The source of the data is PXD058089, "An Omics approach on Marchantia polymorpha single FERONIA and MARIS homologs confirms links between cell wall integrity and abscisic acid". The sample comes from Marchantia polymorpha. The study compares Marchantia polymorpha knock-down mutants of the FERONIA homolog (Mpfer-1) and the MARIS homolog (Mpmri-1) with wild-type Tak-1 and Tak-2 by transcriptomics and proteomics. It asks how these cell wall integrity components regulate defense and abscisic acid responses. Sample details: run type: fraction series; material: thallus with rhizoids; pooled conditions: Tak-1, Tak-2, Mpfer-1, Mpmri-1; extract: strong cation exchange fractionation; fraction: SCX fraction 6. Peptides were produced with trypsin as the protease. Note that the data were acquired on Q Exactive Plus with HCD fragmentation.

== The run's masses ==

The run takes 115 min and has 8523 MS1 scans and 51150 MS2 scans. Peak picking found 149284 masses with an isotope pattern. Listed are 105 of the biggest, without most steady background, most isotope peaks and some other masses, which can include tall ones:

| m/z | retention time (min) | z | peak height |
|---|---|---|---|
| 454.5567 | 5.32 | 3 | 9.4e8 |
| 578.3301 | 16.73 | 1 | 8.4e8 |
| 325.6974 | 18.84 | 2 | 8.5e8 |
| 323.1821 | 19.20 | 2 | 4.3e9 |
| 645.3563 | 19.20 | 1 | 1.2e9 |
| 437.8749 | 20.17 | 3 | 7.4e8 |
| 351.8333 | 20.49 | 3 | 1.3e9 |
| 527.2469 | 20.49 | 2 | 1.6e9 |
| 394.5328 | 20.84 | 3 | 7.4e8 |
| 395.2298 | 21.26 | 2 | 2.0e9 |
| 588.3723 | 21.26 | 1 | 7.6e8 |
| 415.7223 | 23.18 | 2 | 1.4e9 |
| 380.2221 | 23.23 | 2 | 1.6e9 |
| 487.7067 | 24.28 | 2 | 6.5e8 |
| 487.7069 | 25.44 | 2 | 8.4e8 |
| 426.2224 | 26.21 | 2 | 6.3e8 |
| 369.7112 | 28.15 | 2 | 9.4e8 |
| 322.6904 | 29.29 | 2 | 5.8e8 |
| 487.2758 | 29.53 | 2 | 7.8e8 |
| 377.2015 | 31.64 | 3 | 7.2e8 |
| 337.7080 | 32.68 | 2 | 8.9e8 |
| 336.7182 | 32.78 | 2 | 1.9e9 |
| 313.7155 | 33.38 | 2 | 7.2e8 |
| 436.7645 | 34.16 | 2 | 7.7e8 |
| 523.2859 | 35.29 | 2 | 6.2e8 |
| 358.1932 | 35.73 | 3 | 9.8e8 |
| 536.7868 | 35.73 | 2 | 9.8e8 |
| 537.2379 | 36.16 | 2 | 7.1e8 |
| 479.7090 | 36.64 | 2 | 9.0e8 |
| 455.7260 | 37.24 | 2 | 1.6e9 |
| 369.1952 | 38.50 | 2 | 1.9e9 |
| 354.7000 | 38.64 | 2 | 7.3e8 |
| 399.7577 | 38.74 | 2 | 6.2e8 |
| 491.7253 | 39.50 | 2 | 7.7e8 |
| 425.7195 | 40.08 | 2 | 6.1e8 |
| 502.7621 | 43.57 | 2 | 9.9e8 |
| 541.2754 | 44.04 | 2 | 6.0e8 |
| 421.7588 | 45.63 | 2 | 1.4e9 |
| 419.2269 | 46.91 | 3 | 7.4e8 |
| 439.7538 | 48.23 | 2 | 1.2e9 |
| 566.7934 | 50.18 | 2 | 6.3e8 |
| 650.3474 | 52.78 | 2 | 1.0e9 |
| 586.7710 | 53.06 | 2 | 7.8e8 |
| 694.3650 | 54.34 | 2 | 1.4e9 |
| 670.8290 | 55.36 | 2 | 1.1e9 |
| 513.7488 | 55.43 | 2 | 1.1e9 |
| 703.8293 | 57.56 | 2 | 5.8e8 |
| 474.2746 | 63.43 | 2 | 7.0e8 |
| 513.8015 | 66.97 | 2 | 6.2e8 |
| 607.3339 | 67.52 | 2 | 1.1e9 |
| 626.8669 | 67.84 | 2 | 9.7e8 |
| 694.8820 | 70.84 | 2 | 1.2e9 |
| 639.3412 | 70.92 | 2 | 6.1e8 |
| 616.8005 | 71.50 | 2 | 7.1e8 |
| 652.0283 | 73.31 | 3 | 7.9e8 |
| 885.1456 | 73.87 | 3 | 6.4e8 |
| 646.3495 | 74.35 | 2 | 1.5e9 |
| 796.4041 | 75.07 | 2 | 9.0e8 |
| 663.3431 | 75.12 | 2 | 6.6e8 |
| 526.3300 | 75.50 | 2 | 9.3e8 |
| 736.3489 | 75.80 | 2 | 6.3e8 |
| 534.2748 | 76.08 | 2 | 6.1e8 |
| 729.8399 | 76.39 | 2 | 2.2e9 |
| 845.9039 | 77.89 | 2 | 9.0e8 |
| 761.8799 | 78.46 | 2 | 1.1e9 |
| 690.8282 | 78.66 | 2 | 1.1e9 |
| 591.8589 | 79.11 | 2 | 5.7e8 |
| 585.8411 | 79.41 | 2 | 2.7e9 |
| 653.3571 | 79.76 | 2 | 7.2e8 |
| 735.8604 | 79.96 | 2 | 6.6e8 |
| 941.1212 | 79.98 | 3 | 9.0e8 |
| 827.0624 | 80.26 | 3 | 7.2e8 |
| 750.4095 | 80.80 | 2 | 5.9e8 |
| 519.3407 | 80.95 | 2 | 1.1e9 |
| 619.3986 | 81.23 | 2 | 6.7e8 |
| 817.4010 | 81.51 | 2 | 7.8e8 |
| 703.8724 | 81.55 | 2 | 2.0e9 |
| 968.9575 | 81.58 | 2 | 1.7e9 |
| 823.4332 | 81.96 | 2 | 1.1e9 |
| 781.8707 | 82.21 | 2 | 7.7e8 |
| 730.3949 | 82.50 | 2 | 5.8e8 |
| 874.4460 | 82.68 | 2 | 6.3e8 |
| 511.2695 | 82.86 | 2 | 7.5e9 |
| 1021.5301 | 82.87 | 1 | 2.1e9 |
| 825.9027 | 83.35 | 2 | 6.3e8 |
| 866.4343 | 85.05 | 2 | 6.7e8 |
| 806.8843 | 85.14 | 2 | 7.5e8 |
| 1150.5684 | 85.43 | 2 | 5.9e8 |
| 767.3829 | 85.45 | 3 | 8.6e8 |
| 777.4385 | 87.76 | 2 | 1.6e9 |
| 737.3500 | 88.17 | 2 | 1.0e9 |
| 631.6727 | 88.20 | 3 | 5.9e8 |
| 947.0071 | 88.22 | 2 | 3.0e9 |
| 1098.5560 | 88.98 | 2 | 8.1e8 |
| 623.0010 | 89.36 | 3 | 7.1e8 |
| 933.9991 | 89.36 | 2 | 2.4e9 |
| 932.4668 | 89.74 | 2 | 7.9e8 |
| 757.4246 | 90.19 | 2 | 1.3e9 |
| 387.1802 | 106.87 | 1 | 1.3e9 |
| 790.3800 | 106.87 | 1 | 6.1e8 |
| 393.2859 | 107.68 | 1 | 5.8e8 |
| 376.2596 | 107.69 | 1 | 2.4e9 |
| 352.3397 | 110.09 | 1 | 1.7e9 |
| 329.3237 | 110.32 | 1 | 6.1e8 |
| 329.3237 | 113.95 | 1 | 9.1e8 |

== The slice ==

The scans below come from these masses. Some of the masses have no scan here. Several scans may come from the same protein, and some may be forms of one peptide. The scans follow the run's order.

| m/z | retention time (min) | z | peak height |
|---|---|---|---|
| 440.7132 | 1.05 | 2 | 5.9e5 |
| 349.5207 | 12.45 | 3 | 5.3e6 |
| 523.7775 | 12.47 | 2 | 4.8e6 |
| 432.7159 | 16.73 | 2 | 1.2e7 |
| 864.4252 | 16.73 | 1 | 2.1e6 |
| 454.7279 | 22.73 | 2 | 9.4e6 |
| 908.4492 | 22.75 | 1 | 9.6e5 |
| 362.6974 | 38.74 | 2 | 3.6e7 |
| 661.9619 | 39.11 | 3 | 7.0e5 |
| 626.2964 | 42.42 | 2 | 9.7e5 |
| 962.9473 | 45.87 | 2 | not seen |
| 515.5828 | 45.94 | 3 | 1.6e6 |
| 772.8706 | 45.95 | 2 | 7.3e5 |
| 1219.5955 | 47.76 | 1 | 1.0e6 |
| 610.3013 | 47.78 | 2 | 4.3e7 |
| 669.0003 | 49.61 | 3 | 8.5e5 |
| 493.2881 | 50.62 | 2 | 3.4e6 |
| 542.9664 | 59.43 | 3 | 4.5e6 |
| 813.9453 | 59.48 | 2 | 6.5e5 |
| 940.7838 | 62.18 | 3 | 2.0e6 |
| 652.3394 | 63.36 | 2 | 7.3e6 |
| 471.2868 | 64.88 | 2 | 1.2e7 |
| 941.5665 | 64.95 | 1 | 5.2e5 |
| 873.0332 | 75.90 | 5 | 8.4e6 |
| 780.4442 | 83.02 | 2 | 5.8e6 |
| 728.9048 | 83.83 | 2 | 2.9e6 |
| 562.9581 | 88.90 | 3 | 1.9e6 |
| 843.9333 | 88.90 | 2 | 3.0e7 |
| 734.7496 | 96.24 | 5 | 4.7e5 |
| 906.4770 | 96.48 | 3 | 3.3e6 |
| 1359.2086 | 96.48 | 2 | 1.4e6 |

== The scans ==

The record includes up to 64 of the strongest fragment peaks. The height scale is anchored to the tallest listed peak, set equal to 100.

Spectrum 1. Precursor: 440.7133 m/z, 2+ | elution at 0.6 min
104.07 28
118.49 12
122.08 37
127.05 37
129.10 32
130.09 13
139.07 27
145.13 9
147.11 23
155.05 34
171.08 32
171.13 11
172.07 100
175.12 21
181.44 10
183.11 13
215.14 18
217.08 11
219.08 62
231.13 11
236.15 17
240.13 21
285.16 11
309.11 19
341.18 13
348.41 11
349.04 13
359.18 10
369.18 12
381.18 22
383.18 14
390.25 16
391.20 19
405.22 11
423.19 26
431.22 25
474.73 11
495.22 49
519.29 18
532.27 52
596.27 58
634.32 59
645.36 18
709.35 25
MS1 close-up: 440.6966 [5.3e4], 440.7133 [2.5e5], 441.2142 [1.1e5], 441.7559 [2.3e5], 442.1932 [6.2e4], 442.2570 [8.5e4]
Ranking:
  GNLTNSM[Oxidation]K: secure, 99%
From: Dihydrolipoyl dehydrogenase (AXG93_369s1030, A0A176VSI1)
Peak labels:
b2 172.07
y5 596.27
y5-64 532.27
y4 495.22
b2-17 155.05
y1-18 129.10
y6 709.35
y4-64 431.22
y1 147.11
y3 381.18
y6-64 645.36
y1-17 130.09
b4-17 369.18
b3 285.16

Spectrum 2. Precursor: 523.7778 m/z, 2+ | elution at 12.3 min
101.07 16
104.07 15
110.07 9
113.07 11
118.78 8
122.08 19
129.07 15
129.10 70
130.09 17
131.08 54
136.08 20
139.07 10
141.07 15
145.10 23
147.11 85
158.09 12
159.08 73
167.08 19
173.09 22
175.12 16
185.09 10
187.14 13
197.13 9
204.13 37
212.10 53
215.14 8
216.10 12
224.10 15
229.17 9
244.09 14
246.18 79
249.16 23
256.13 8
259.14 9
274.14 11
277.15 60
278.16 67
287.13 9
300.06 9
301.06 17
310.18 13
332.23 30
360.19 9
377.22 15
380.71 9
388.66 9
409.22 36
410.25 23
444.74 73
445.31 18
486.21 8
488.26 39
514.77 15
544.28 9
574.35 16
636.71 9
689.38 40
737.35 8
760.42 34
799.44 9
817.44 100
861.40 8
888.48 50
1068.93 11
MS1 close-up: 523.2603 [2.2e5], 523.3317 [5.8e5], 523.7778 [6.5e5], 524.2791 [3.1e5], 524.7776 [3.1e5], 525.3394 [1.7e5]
Ranking:
  ASAGADELKGK: secure, 99%
From: Phthiocerol/phthiodiolone dimycocerosyl transferase C-terminal domain-containing protein (AXG93_1080s1000, A0A176W3S9)
Peak labels:
y8 817.44
y1 147.11
y9(2+) 444.74
b2 159.08
y1-18 129.10
a2 131.08
b3-18 212.10
y9 888.48
y6 689.38
y10(2+) 488.26
y2 204.13
y8(2+) 409.22
y7 760.42
y3 332.23
y4 445.31
y1-17 130.09
internal-AG-28 101.07
y5 574.35
b2-18 141.07
internal-AG 129.07
internal-GAD 244.09
internal-SAG 216.10
y7(2+) 380.71
b4 287.13
y8-18 799.44
a4 259.14

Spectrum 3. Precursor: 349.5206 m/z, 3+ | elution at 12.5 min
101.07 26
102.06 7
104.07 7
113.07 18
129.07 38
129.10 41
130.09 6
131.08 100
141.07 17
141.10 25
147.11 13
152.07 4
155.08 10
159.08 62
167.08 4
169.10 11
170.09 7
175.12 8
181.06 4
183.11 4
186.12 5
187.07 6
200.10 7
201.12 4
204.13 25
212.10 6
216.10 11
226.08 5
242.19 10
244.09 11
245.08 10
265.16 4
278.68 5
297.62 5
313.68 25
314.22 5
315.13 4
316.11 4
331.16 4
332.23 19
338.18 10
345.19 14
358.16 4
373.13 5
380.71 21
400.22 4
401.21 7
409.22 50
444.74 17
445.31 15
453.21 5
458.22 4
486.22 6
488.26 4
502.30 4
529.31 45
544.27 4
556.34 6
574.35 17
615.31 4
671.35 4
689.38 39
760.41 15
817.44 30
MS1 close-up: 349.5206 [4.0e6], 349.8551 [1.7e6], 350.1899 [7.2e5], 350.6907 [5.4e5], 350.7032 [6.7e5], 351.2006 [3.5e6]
Same neutral mass as scan 2, at another charge and at about the same time. The peaks in common include scan 2's y5, y6, y7, y7(2+), y8, y8(2+), y9(2+) and y10(2+).
Ranking:
  ASAGADELKGK: secure, 99%
From: Phthiocerol/phthiodiolone dimycocerosyl transferase C-terminal domain-containing protein (AXG93_1080s1000, A0A176W3S9)
Peak labels:
a2 131.08
b2 159.08
y8(2+) 409.22
y1-18 129.10
y6 689.38
internal-AG 129.07
y8 817.44
internal-AG-28 101.07
y2 204.13
y7(2+) 380.71
y3 332.23
y5 574.35
y9(2+) 444.74
b2-18 141.07
y4 445.31
y7 760.41
y6(2+) 345.19
y1 147.11
internal-SAG 216.10
internal-GAD 244.09
internal-DE 245.08
internal-LK 242.19
internal-AGA 200.10
imm E 102.06
y1-17 130.09
b3-18 212.10
y5-18 556.34
internal-AD 187.07
y2-18 186.12
y5-18(2+) 278.68
internal-GADE 373.13
y3-18 314.22
y10(2+) 488.26
internal-DEL 358.16
internal-AGAD 315.13
internal-ADE 316.11
y8-18(2+) 400.22

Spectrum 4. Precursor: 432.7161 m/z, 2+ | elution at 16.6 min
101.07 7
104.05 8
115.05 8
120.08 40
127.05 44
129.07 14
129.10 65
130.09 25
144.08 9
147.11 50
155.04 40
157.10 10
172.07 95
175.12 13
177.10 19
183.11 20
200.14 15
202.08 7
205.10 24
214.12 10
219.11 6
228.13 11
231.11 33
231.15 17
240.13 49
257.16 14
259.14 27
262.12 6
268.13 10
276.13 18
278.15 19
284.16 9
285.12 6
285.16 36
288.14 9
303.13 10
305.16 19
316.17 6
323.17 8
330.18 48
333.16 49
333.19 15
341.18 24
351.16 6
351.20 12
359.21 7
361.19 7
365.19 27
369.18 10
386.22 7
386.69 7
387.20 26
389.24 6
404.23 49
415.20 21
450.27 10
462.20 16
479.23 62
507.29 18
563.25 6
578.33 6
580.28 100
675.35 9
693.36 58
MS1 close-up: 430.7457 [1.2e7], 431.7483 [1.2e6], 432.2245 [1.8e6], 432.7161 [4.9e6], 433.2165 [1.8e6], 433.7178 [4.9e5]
Compared with scan 1, this peptide measures about 15.99 Da lighter. Shared peaks include that scan's b2, b3 and y1. Shifted by that mass: scan 1's y3 to 365.19, y4 to 479.23, y5 to 580.28, y6 to 693.36.
Ranking:
  GNLTNSMK: secure, 99%
From: Dihydrolipoyl dehydrogenase (AXG93_369s1030, A0A176VSI1)
Peak labels:
y5 580.28
b2 172.07
y1-18 129.10
y4 479.23
y6 693.36
y1 147.11
b2-17 155.04
b3 285.16
y4-18(2+) 231.11
y3 365.19
y1-17 130.09
y2 278.15
y4-17 462.20
internal-NL-28 200.14
a3 257.16
internal-NL 228.13
b3-17 268.13
internal-TNS 303.13
b4-17 369.18
y6-18 675.35
a2 144.08
imm M 104.05
internal-NS 202.08
y5-17 563.25
internal-TNS-18 285.12

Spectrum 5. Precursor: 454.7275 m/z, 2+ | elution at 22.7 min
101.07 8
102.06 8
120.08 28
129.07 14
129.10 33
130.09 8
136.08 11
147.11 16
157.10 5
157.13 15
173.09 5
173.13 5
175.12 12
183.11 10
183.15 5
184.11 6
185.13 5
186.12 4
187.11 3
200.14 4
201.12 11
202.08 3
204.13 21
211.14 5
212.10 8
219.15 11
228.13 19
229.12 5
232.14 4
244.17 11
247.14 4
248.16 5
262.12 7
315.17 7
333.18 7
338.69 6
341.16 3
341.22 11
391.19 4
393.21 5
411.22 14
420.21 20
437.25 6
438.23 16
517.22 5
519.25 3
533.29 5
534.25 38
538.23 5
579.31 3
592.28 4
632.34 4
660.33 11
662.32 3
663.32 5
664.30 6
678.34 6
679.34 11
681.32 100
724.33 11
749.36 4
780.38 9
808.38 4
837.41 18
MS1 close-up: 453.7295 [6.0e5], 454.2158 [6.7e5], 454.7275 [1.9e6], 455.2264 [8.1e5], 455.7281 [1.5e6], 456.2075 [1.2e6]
Ranking:
  AGVFNSEGK: secure, 99%
From: Carbohydrate kinase FGGY C-terminal domain-containing protein (AXG93_4875s1270, A0A176WMM6)
Peak labels:
y6 681.32
y5 534.25
y1-18 129.10
imm F 120.08
y2 204.13
y4 420.21
b3 228.13
y8 837.41
y1 147.11
b2 129.07
internal-VF-28 219.15
y7 780.38
a2 101.07
y1-17 130.09
imm E 102.06
internal-FN 262.12
y3-18 315.17
y3 333.18
y6-17 664.30
internal-GV 157.10
y5-17 517.22
y2-18 186.12
internal-VF 247.14
a3 200.14
y6(2+) 341.16
internal-NS 202.08
y2-17 187.11

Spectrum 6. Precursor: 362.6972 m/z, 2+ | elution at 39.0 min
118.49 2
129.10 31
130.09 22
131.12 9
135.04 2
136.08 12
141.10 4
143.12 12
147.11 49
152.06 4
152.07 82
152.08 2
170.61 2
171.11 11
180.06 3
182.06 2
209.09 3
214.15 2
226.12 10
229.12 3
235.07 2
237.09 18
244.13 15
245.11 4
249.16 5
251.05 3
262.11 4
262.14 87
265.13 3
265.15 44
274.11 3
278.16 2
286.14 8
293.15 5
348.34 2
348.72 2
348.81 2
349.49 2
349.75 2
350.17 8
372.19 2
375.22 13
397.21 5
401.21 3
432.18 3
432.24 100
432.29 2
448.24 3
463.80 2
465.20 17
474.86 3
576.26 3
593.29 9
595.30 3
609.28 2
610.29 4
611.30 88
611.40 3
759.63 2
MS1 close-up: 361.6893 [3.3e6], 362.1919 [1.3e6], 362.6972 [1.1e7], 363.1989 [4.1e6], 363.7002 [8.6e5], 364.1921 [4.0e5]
Ranking: unknown

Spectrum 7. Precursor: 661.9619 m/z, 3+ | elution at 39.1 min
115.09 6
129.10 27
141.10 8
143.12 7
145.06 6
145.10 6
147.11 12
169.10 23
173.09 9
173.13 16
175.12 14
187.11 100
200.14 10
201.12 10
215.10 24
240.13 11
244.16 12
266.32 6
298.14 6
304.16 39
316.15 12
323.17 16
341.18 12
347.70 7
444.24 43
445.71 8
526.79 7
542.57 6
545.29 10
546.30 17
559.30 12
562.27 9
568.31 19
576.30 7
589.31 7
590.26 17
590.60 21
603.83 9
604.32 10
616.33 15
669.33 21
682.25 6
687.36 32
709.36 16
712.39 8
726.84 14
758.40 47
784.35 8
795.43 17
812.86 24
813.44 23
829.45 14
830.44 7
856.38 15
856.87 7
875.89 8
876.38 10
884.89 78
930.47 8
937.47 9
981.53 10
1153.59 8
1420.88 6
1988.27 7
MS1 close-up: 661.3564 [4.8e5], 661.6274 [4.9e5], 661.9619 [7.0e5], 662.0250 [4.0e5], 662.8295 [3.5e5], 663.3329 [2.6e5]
Ranking:
  DVGSGDDFGKDSVERDER with an M+1 precursor: secure, 99%
From: MATH domain-containing protein (AXG93_1774s1150, A0A176W3F7)
Peak labels:
a2 187.11
y16(2+) 884.89
y2 304.16
y14(2+) 812.86
b2 215.10
y11(2+) 669.33
y16(3+) isotope 590.60
y16(3+) 590.26
y15(2+) 856.38
y1 175.12
y12(2+) 726.84
internal-SVE 316.15
y16-17(2+) 876.38
y7(2+) 445.71
y16-18(2+) 875.89
y13(2+) 784.35
internal-SVE-18 298.14

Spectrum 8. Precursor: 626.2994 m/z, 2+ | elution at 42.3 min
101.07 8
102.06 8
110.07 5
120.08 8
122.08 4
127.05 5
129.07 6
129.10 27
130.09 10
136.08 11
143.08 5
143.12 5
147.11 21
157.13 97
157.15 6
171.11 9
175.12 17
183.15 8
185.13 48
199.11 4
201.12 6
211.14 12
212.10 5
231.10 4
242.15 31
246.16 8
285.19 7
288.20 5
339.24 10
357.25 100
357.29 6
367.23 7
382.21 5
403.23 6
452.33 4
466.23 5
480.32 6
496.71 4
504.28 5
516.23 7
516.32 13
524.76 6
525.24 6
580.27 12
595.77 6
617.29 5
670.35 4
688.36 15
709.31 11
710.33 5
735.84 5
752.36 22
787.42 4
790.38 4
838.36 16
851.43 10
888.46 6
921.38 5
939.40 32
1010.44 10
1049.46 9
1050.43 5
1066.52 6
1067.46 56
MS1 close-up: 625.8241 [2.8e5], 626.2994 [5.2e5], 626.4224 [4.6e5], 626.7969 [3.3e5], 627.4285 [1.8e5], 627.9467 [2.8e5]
Ranking:
  ALGATEENW[Dioxidation]TK: probable, 90%
From: Phthiocerol/phthiodiolone dimycocerosyl transferase C-terminal domain-containing protein (AXG93_1080s1000, A0A176W3S9)
Peak labels:
a2 157.13
y9 1067.46
b2 185.13
y7 939.40
b3 242.15
y1-18 129.10
y1 147.11
y6 838.36
y4 580.27
y5 709.31
y8 1010.44
y1-17 130.09
y9-18 1049.46
internal-LG 171.11
internal-GA-28 101.07
imm E 102.06
internal-GA 129.07
internal-LG-28 143.12
y9-17 1050.43
precursor-18(2+) 617.29
y3 466.23
internal-TE 231.10

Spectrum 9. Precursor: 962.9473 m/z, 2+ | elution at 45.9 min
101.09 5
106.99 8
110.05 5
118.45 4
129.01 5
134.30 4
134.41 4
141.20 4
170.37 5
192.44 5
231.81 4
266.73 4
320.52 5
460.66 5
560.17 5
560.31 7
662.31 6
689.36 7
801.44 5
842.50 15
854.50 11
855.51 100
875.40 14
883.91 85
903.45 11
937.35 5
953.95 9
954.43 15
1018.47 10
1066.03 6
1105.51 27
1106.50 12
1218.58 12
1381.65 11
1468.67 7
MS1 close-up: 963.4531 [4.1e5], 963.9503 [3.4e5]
Ranking:
  SAPSNSYISDVDEQREK: secure, 99%
From: Sulfite oxidase (Mp_3g16210, A0AAF6B1D1)
Peak labels:
y15(2+) 883.91
y9 1105.51
precursor-17(2+) 954.43
y15-17(2+) 875.40
y10 1218.58
y7 903.45
y11 1381.65
y8 1018.47
precursor-18(2+) 953.95
y12 1468.67
y5 689.36
y4 560.31
internal-PSNSYI 662.31

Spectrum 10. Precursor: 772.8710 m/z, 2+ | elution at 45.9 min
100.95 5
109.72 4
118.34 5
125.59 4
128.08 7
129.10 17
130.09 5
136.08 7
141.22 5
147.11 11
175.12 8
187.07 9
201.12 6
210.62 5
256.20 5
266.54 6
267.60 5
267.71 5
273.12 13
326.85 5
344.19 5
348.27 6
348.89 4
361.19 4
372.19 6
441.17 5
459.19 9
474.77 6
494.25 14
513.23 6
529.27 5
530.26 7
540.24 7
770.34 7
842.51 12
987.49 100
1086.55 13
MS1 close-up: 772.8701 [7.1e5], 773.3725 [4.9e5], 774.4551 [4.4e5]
Ranking:
  GESGGAVPFDVSHSAK: probable, 90%
From: MATH domain-containing protein (AXG93_1774s1150, A0A176W3F7)
Peak labels:
y9 987.49
y1-18 129.10
y9(2+) 494.25
y10 1086.55
internal-SGGA 273.12
y1 147.11
b6 459.19
b2 187.07
b7-18 540.24
y2-17 201.12
y5 529.27
b6-18 441.17
y1-17 130.09

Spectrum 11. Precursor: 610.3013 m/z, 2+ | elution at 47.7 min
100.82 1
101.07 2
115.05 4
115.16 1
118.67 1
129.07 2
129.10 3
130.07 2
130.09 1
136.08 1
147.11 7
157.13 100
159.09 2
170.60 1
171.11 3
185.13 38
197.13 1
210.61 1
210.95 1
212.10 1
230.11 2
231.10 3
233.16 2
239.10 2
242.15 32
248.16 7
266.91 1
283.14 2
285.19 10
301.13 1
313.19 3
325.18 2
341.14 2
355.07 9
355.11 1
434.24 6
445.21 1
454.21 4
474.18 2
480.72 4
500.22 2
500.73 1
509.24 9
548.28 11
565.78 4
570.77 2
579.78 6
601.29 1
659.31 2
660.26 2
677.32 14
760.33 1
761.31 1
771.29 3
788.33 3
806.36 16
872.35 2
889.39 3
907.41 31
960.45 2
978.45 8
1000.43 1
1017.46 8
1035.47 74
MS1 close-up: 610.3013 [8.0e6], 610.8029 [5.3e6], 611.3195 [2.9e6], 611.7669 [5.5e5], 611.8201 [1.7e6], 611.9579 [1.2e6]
Relative to scan 8, this peptide measures about 32.00 Da lighter. Shared peaks include that scan's b2, b3 and y1. Moved by the same mass: scan 8's y3 to 434.24, y4 to 548.28, y5 to 677.32, y6 to 806.36, y7 to 907.41.
Ranking:
  ALGATEENWTK: secure, 99%
From: Phthiocerol/phthiodiolone dimycocerosyl transferase C-terminal domain-containing protein (AXG93_1080s1000, A0A176W3S9)
Peak labels:
a2 157.13
y9 1035.47
b2 185.13
b3 242.15
y7 907.41
y6 806.36
y5 677.32
y4 548.28
a4 285.19
y9-18(2+) 509.24
y8 978.45
y9-18 1017.46
y2 248.16
y1 147.11
y3 434.24
y7(2+) 454.21
y8-18(2+) 480.72
y10-18(2+) 565.78
y1-18 129.10
b4 313.19
internal-LG 171.11
internal-TE 231.10
internal-GA-28 101.07
internal-GAT 230.11
internal-GA 129.07
imm W 159.09
internal-TEEN 474.18
y5-18 659.31
precursor-18(2+) 601.29
y1-17 130.09
internal-GAT-18 212.10
y7-18(2+) 445.21

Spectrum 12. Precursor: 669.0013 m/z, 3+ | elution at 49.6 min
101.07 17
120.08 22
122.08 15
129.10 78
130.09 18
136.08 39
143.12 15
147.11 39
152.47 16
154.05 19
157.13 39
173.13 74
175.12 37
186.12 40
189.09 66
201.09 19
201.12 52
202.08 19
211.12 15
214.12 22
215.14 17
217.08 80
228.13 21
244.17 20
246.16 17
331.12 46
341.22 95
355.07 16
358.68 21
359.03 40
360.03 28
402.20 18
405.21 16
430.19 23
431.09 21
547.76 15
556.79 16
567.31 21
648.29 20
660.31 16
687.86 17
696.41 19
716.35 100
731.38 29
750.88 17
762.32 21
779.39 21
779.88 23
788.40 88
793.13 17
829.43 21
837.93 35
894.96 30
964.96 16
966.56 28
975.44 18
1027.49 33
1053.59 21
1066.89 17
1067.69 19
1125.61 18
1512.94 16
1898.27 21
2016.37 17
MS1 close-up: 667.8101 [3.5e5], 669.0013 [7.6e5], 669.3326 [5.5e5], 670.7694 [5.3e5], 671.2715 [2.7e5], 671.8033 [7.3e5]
Ranking:
  SENVNSSYASASLKPEPPK: secure, 99%
From: MATH domain-containing protein (AXG93_1774s1150, A0A176W3F7)
Peak labels:
y3 341.22
y15(2+) 788.40
b2 217.08
y1-18 129.10
internal-SL-28 173.13
a2 189.09
internal-SL 201.12
b3 331.12
internal-NV-28 186.12
imm Y 136.08
y1 147.11
y16(2+) 837.93
y17(2+) 894.96
y14(2+) 731.38
y9 966.56
y15-17(2+) 779.88
b4 430.19
internal-NV 214.12
y10 1053.59
y16-17(2+) 829.43
y15-18(2+) 779.39
y5 567.31
y2 244.17
internal-NS 202.08
y1-17 130.09
y13(2+) 687.86

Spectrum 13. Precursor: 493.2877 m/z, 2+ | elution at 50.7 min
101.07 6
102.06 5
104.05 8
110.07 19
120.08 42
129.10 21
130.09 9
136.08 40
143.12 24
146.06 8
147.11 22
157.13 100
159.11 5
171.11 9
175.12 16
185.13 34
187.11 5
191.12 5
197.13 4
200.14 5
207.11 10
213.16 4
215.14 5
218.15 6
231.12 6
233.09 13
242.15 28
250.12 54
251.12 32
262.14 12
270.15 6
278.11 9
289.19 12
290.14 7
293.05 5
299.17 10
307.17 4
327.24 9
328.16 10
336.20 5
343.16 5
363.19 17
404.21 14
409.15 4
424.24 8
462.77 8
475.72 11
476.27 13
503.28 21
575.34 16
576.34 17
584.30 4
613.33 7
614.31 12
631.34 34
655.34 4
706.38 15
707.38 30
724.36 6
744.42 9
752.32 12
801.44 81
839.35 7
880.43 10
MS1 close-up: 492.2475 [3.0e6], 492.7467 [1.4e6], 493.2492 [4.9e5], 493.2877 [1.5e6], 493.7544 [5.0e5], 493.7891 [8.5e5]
Ranking:
  ALGIQVDAAK: secure, 99%
From: Dihydrolipoyl dehydrogenase (AXG93_369s1030, A0A176VSI1)
Peak labels:
a2 157.13
y8 801.44
y6 631.34
b2 185.13
b3 242.15
y1 147.11
y1-18 129.10
y5 503.28
y4 404.21
y6-17 614.31
y3 289.19
internal-GIQ 299.17
y7 744.42
y1-17 130.09
y6-18 613.33
y2 218.15
imm Q 101.07
y2-18 200.14
internal-QVD 343.16
y6-18(2+) 307.17
Probable co-eluting peptide: NYMVLTDK (2+), giving y2 262.14, b2 278.11, y3 363.19, b3 409.15, y4 476.27, y5 575.34, y6 706.38

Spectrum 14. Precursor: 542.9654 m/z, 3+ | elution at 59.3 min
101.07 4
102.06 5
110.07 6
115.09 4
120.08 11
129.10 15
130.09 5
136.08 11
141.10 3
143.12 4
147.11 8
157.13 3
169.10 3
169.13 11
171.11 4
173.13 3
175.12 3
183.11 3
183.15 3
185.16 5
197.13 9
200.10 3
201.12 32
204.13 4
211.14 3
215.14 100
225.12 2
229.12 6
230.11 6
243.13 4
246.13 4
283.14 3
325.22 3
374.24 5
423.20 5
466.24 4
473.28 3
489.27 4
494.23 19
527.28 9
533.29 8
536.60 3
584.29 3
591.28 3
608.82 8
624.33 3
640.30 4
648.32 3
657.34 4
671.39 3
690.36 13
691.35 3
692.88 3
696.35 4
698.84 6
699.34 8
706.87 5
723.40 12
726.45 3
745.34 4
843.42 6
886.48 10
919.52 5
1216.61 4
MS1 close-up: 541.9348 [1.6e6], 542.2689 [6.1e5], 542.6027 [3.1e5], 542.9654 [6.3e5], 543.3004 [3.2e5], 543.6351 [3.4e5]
Ranking:
  VGEHAPVPVKSDPVPV: secure, 99%
From: Dihydrolipoyl dehydrogenase (AXG93_369s1030, A0A176VSI1)
Peak labels:
y2 215.14
b5 494.23
a2 129.10
b7 690.36
y7-18 723.40
b9 886.48
internal-PVKSD 527.28
y2-18 197.13
b12(2+) 608.82
imm H 110.07
b14(2+) 706.87
imm E 102.06
y9-18 919.52
b4 423.20
b13(2+) 657.34
a5 466.24
b12 1216.61
internal-AP 169.10
internal-AP-28 141.10
y13(2+) 671.39
internal-PVKSDP 624.33
internal-PVK 325.22
b6 591.28

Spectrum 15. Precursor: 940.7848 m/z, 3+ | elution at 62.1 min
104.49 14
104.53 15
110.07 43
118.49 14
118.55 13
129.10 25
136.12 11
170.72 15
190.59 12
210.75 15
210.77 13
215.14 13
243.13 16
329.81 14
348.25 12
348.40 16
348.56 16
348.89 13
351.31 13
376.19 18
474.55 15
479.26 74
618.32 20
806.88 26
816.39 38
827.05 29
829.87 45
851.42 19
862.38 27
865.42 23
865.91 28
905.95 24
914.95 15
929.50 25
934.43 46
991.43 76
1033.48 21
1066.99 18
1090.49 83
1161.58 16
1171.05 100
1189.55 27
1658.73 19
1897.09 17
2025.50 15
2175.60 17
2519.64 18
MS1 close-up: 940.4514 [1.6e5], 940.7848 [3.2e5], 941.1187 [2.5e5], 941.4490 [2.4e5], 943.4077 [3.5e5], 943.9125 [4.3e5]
Ranking:
  ELVHPQAEEKPDAGEVVEEDELSNR with an M+1 precursor: probable, 90%
From: Carbohydrate kinase FGGY C-terminal domain-containing protein (AXG93_4875s1270, A0A176WMM6)
Peak labels:
y21(2+) 1171.05
y9 1090.49
y8 991.43
b4 479.26
precursor-18(3+) 934.43
y15(2+) 829.87
imm H 110.07
b16(2+) isotope 865.91
y7 862.38
y10 1189.55
b15-18(2+) 806.88
b17-18(2+) 905.95
b16(2+) 865.42
b9 1033.48
y5 618.32
y15 1658.73
y3 376.19
b10 1161.58
b2 243.13
b17(2+) 914.95
a2 215.14

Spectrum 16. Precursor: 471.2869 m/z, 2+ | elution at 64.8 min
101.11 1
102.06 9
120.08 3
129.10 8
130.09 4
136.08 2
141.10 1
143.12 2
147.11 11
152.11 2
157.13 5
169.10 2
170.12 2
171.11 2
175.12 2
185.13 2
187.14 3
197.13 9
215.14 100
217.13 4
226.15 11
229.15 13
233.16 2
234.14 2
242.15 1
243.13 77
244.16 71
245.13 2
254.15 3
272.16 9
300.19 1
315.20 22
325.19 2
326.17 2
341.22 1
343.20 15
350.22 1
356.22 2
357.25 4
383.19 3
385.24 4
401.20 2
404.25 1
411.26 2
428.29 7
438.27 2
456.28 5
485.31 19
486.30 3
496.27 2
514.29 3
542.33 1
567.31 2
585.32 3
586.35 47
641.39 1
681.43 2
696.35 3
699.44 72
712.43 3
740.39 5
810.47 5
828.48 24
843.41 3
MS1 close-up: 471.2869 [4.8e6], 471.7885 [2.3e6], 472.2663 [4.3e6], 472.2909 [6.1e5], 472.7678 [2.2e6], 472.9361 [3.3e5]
Ranking:
  LEITGLAPK: secure, 99%
From: Sulfite oxidase (Mp_3g16210, A0AAF6B1D1)
Peak labels:
a2 215.14
b2 243.13
y7 699.44
y2 244.16
y6 586.35
y8 828.48
y3 315.20
y5 485.31
internal-TGLA 343.20
y1 147.11
y2-18 226.15
imm E 102.06
internal-ITG 272.16
y1-18 129.10
y4 428.29
y8-18 810.47
internal-LA-28 157.13
internal-ITGL 385.24
y1-17 130.09
b5 514.29
internal-ITG-18 254.15
y7-18 681.43
internal-AP 169.10
b5-18 496.27
y4-17 411.26
b3 356.22
internal-GL-28 143.12
internal-LA 185.13
internal-EITG 401.20
internal-GL 171.11
internal-GLA 242.15
y7-18(2+) 341.22
y7(2+) 350.22
imm K 101.11
internal-AP-28 141.10

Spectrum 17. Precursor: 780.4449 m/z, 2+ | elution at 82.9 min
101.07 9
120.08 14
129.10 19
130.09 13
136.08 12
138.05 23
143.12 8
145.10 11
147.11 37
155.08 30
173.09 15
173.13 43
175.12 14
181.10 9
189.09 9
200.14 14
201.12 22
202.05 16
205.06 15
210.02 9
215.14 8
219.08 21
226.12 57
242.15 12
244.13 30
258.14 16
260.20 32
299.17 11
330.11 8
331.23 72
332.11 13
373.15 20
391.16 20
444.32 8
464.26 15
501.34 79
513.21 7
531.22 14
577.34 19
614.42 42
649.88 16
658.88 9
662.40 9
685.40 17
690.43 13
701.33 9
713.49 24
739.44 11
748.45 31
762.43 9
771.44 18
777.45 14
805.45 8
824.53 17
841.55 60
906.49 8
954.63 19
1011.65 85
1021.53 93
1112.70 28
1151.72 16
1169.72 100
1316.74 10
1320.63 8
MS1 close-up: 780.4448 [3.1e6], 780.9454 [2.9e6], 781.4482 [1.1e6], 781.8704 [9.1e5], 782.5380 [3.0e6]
Ranking:
  ATAM[Oxidation]GTGIQVIGIALK: secure, 99%
From: Phthiocerol/phthiodiolone dimycocerosyl transferase C-terminal domain-containing protein (AXG93_1080s1000, A0A176W3S9)
Peak labels:
y12 1169.72
y10 1011.65
y5 501.34
y3 331.23
y8 841.55
b3-18 226.12
y6 614.42
y1 147.11
y2 260.20
precursor-64(2+) 748.45
b2-18 155.08
b3 244.13
y11 1112.70
y7 713.49
internal-AM[Oxidation] 219.08
b4-18 373.15
b4 391.16
y1-18 129.10
y9 954.63
precursor-18(2+) 771.44
y14-18(2+) 685.40
y8-17 824.53
y13-18(2+) 649.88
y12-18 1151.72
b2 173.09
internal-M[Oxidation]G 205.06
b6-18 531.22
y1-17 130.09
internal-IQ 242.15
a2 145.10
internal-GIQ 299.17
b8-18 701.33
imm Q 101.07
y13(2+) 658.88
y4 444.32

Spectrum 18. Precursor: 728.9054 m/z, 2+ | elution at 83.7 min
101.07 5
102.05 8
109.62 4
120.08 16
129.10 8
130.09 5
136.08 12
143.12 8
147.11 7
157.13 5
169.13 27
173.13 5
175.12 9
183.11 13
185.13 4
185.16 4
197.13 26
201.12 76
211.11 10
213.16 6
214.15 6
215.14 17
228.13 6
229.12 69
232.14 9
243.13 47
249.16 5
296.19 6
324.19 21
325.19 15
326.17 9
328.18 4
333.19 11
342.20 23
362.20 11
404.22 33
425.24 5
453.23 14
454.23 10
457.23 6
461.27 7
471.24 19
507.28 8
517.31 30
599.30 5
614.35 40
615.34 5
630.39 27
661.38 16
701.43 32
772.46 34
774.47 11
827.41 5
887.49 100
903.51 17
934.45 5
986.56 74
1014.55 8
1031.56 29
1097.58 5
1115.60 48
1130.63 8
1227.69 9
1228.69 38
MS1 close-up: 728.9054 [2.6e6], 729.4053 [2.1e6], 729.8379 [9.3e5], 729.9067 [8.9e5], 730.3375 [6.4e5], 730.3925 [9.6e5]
Ranking:
  EVLEVDAALIATGR: secure, 99%
From: Dihydrolipoyl dehydrogenase (AXG93_369s1030, A0A176VSI1)
Peak labels:
y9 887.49
a2 201.12
y10 986.56
b2 229.12
y11 1115.60
internal-LE 243.13
y12 1228.69
y8 772.46
y4 404.22
y7 701.43
y5 517.31
y6 630.39
b3 342.20
b3-18 324.19
b4 471.24
internal-LE-28 215.14
b4-18 453.23
y3 333.19
b2-18 211.11
y2 232.14
y1 175.12
a1 102.05
internal-LEVD 457.23
internal-VL 213.16
b8 827.41
internal-AL-28 157.13
internal-VL-28 185.16
internal-AL 185.13

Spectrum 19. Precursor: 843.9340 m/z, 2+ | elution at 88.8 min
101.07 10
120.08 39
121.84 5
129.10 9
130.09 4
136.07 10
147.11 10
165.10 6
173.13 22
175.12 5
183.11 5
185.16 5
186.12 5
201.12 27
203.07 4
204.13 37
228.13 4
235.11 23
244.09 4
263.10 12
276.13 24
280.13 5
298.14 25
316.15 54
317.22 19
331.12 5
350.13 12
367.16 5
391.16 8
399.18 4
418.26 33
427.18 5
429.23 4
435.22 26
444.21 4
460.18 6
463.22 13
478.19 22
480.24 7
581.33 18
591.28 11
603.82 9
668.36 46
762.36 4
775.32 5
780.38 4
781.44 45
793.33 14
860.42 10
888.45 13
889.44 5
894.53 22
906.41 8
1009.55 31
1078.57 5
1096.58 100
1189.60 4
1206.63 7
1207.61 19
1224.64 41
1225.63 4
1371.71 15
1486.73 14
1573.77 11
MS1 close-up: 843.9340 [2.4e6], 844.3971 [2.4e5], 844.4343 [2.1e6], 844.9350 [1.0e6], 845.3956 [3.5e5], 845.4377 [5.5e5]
Ranking:
  ISDFQSDILSYTLGK: secure, 99%
From: Phthiocerol/phthiodiolone dimycocerosyl transferase C-terminal domain-containing protein (AXG93_1080s1000, A0A176W3S9)
Peak labels:
y10 1096.58
b3 316.15
y6 668.36
y7 781.44
y11 1224.64
imm F 120.08
y2 204.13
y4 418.26
y9 1009.55
b2 201.12
a4 435.22
b3-18 298.14
internal-FQ 276.13
internal-DF-28 235.11
a2 173.13
internal-SDFQ 478.19
y8 894.53
y3 317.22
y11-17 1207.61
y5 581.33
y12 1371.71
y13 1486.73
b7 793.33
b4 463.22
internal-DF 263.10
internal-SDF 350.13
b5 591.28
y14 1573.77
imm Y 136.07
y1 147.11
imm Q 101.07
y11-18(2+) 603.82
y1-18 129.10
b8 906.41
internal-DFQ 391.16
y11-18 1206.63
y2-18 186.12
y10-18 1078.57
internal-QSD 331.12
b7-18 775.32
b2-18 183.11
internal-SDIL 429.23
y1-17 130.09
internal-SD 203.07
internal-QSDI 444.21

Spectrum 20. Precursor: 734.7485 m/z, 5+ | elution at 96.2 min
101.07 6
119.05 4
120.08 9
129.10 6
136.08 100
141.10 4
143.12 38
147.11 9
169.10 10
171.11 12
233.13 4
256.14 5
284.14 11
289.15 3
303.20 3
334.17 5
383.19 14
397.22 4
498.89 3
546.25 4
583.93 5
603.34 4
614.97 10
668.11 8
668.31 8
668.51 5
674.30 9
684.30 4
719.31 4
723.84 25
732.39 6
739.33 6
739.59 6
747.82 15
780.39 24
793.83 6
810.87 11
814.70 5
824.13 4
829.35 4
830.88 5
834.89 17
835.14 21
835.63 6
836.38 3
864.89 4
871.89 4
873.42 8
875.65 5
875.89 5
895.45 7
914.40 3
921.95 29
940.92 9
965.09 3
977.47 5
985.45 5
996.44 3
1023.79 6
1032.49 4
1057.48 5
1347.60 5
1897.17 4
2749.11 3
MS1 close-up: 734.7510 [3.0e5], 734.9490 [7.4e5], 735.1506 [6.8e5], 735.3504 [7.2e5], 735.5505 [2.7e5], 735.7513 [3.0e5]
Ranking: none found

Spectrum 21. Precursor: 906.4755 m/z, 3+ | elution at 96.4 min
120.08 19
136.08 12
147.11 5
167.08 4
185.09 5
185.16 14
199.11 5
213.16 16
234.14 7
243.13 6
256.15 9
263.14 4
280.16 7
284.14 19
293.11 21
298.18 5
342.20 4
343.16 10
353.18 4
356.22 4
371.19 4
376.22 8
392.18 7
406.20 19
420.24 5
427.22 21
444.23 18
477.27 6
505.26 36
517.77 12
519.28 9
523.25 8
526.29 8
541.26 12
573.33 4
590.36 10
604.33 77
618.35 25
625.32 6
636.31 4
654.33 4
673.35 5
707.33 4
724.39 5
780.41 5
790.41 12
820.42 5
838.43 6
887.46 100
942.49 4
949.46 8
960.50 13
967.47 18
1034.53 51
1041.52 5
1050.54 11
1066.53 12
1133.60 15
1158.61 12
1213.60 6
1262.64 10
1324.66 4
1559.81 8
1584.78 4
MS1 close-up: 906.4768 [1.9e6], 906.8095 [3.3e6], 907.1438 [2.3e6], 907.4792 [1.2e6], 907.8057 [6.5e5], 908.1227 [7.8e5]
Ranking:
  LVYELPTGSPTPSLEVFPWPSSVSK: secure, 99%
From: Phthiocerol/phthiodiolone dimycocerosyl transferase C-terminal domain-containing protein (AXG93_1080s1000, A0A176W3S9)
Peak labels:
y8 887.46
y6 604.33
y9 1034.53
b4 505.26
b5 618.35
internal-YE 293.11
internal-PSLE 427.22
imm F 120.08
internal-YEL 406.20
internal-PW 284.14
y8(2+) 444.23
b2 213.16
y10 1133.60
a2 185.16
b9 960.50
internal-PTGSPT 541.26
b11 1158.61
imm Y 136.08
y7 790.41
y9(2+) 517.77
y20(2+) 1050.54
a5 590.36
y11 1262.64
internal-PTGS 343.16
internal-PW-28 256.15
b3 376.22
internal-PSLEV 526.29
y14 1559.81
y2 234.14
internal-PSL-18 280.16
internal-VYE 392.18
internal-EL 243.13
a4 477.27
internal-PTPSLE 625.32
internal-SP 185.09
y14(2+) 780.41
y1 147.11
internal-PSLEVF 673.35
y4 420.24
internal-PT 199.11
y20-18(2+) 1041.52
internal-PSL 298.18
b9-18 942.49
b13-18 1324.66
internal-PSSV 371.19
internal-SP-18 167.08
internal-LEV 342.20
internal-VY 263.14

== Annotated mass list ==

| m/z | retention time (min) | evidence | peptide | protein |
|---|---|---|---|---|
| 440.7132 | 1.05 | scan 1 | GNLTNSM[Oxidation]K | Dihydrolipoyl dehydrogenase (A0A176VSI1) |
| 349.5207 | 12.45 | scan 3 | ASAGADELKGK | Phthiocerol/phthiodiolone dimycocerosyl transferase C-terminal domain-containing protein (A0A176W3S9) |
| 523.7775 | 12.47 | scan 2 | ASAGADELKGK | Phthiocerol/phthiodiolone dimycocerosyl transferase C-terminal domain-containing protein (A0A176W3S9) |
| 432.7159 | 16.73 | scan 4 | GNLTNSMK | Dihydrolipoyl dehydrogenase (A0A176VSI1) |
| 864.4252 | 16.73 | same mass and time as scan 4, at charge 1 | GNLTNSMK | Dihydrolipoyl dehydrogenase (A0A176VSI1) |
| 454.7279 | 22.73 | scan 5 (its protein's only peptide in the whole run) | AGVFNSEGK | Carbohydrate kinase FGGY C-terminal domain-containing protein (A0A176WMM6) (rests on one peptide) |
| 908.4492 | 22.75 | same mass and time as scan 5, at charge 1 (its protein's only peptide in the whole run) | AGVFNSEGK | Carbohydrate kinase FGGY C-terminal domain-containing protein (A0A176WMM6) (rests on one peptide) |
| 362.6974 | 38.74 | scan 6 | unassigned | - |
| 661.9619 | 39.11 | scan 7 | DVGSGDDFGKDSVERDER with an M+1 precursor | MATH domain-containing protein (A0A176W3F7) |
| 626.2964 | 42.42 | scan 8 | ALGATEENW[Dioxidation]TK | Phthiocerol/phthiodiolone dimycocerosyl transferase C-terminal domain-containing protein (A0A176W3S9) |
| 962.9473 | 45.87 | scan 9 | SAPSNSYISDVDEQREK | Sulfite oxidase (A0AAF6B1D1) |
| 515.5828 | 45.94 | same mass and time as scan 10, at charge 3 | GESGGAVPFDVSHSAK | MATH domain-containing protein (A0A176W3F7) |
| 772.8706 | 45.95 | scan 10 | GESGGAVPFDVSHSAK | MATH domain-containing protein (A0A176W3F7) |
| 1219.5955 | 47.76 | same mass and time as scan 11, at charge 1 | ALGATEENWTK | Phthiocerol/phthiodiolone dimycocerosyl transferase C-terminal domain-containing protein (A0A176W3S9) |
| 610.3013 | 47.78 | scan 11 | ALGATEENWTK | Phthiocerol/phthiodiolone dimycocerosyl transferase C-terminal domain-containing protein (A0A176W3S9) |
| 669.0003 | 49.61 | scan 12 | SENVNSSYASASLKPEPPK | MATH domain-containing protein (A0A176W3F7) |
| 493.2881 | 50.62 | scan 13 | ALGIQVDAAK | Dihydrolipoyl dehydrogenase (A0A176VSI1) |
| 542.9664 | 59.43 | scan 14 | VGEHAPVPVKSDPVPV | Dihydrolipoyl dehydrogenase (A0A176VSI1) |
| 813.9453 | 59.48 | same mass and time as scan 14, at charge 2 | VGEHAPVPVKSDPVPV | Dihydrolipoyl dehydrogenase (A0A176VSI1) |
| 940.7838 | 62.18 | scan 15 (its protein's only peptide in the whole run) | ELVHPQAEEKPDAGEVVEEDELSNR with an M+1 precursor | Carbohydrate kinase FGGY C-terminal domain-containing protein (A0A176WMM6) (rests on one peptide) |
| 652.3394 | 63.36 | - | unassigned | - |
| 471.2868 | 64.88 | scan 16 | LEITGLAPK | Sulfite oxidase (A0AAF6B1D1) |
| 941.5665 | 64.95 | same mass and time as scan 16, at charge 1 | LEITGLAPK | Sulfite oxidase (A0AAF6B1D1) |
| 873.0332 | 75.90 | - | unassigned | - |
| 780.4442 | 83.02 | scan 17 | ATAM[Oxidation]GTGIQVIGIALK | Phthiocerol/phthiodiolone dimycocerosyl transferase C-terminal domain-containing protein (A0A176W3S9) |
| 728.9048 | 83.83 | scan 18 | EVLEVDAALIATGR | Dihydrolipoyl dehydrogenase (A0A176VSI1) |
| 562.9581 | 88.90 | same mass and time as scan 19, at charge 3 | ISDFQSDILSYTLGK | Phthiocerol/phthiodiolone dimycocerosyl transferase C-terminal domain-containing protein (A0A176W3S9) |
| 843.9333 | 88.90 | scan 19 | ISDFQSDILSYTLGK | Phthiocerol/phthiodiolone dimycocerosyl transferase C-terminal domain-containing protein (A0A176W3S9) |
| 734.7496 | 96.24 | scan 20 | unassigned | - |
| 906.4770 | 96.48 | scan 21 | LVYELPTGSPTPSLEVFPWPSSVSK | Phthiocerol/phthiodiolone dimycocerosyl transferase C-terminal domain-containing protein (A0A176W3S9) |
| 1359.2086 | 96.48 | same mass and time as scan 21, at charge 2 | LVYELPTGSPTPSLEVFPWPSSVSK | Phthiocerol/phthiodiolone dimycocerosyl transferase C-terminal domain-containing protein (A0A176W3S9) |

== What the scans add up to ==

- Scans 1, 4, 13, 14 and 18: 4 peptides of Dihydrolipoyl dehydrogenase (AXG93_369s1030, A0A176VSI1). These scans cover residues 159-168, 187-194, 355-368 and 565-580 of its 580 residues.
- Scans 2, 3, 8, 11, 17, 19 and 21: 5 peptides of Phthiocerol/phthiodiolone dimycocerosyl transferase C-terminal domain-containing protein (AXG93_1080s1000, A0A176W3S9). These scans cover residues 7-33, 67-91, 242-256 and 284-294 of its 469 residues.
- Scans 5 and 15: 2 peptides of Carbohydrate kinase FGGY C-terminal domain-containing protein (AXG93_4875s1270, A0A176WMM6). These scans cover residues 119-127 and 372-396 of its 666 residues.
- Scans 7, 10 and 12: 3 peptides of MATH domain-containing protein (AXG93_1774s1150, A0A176W3F7). These scans cover residues 7-22, 420-437 and 837-855 of its 1394 residues.
- Scans 9 and 16: 2 peptides of Sulfite oxidase (Mp_3g16210, A0AAF6B1D1). These scans cover residues 67-75 and 323-339 of its 403 residues.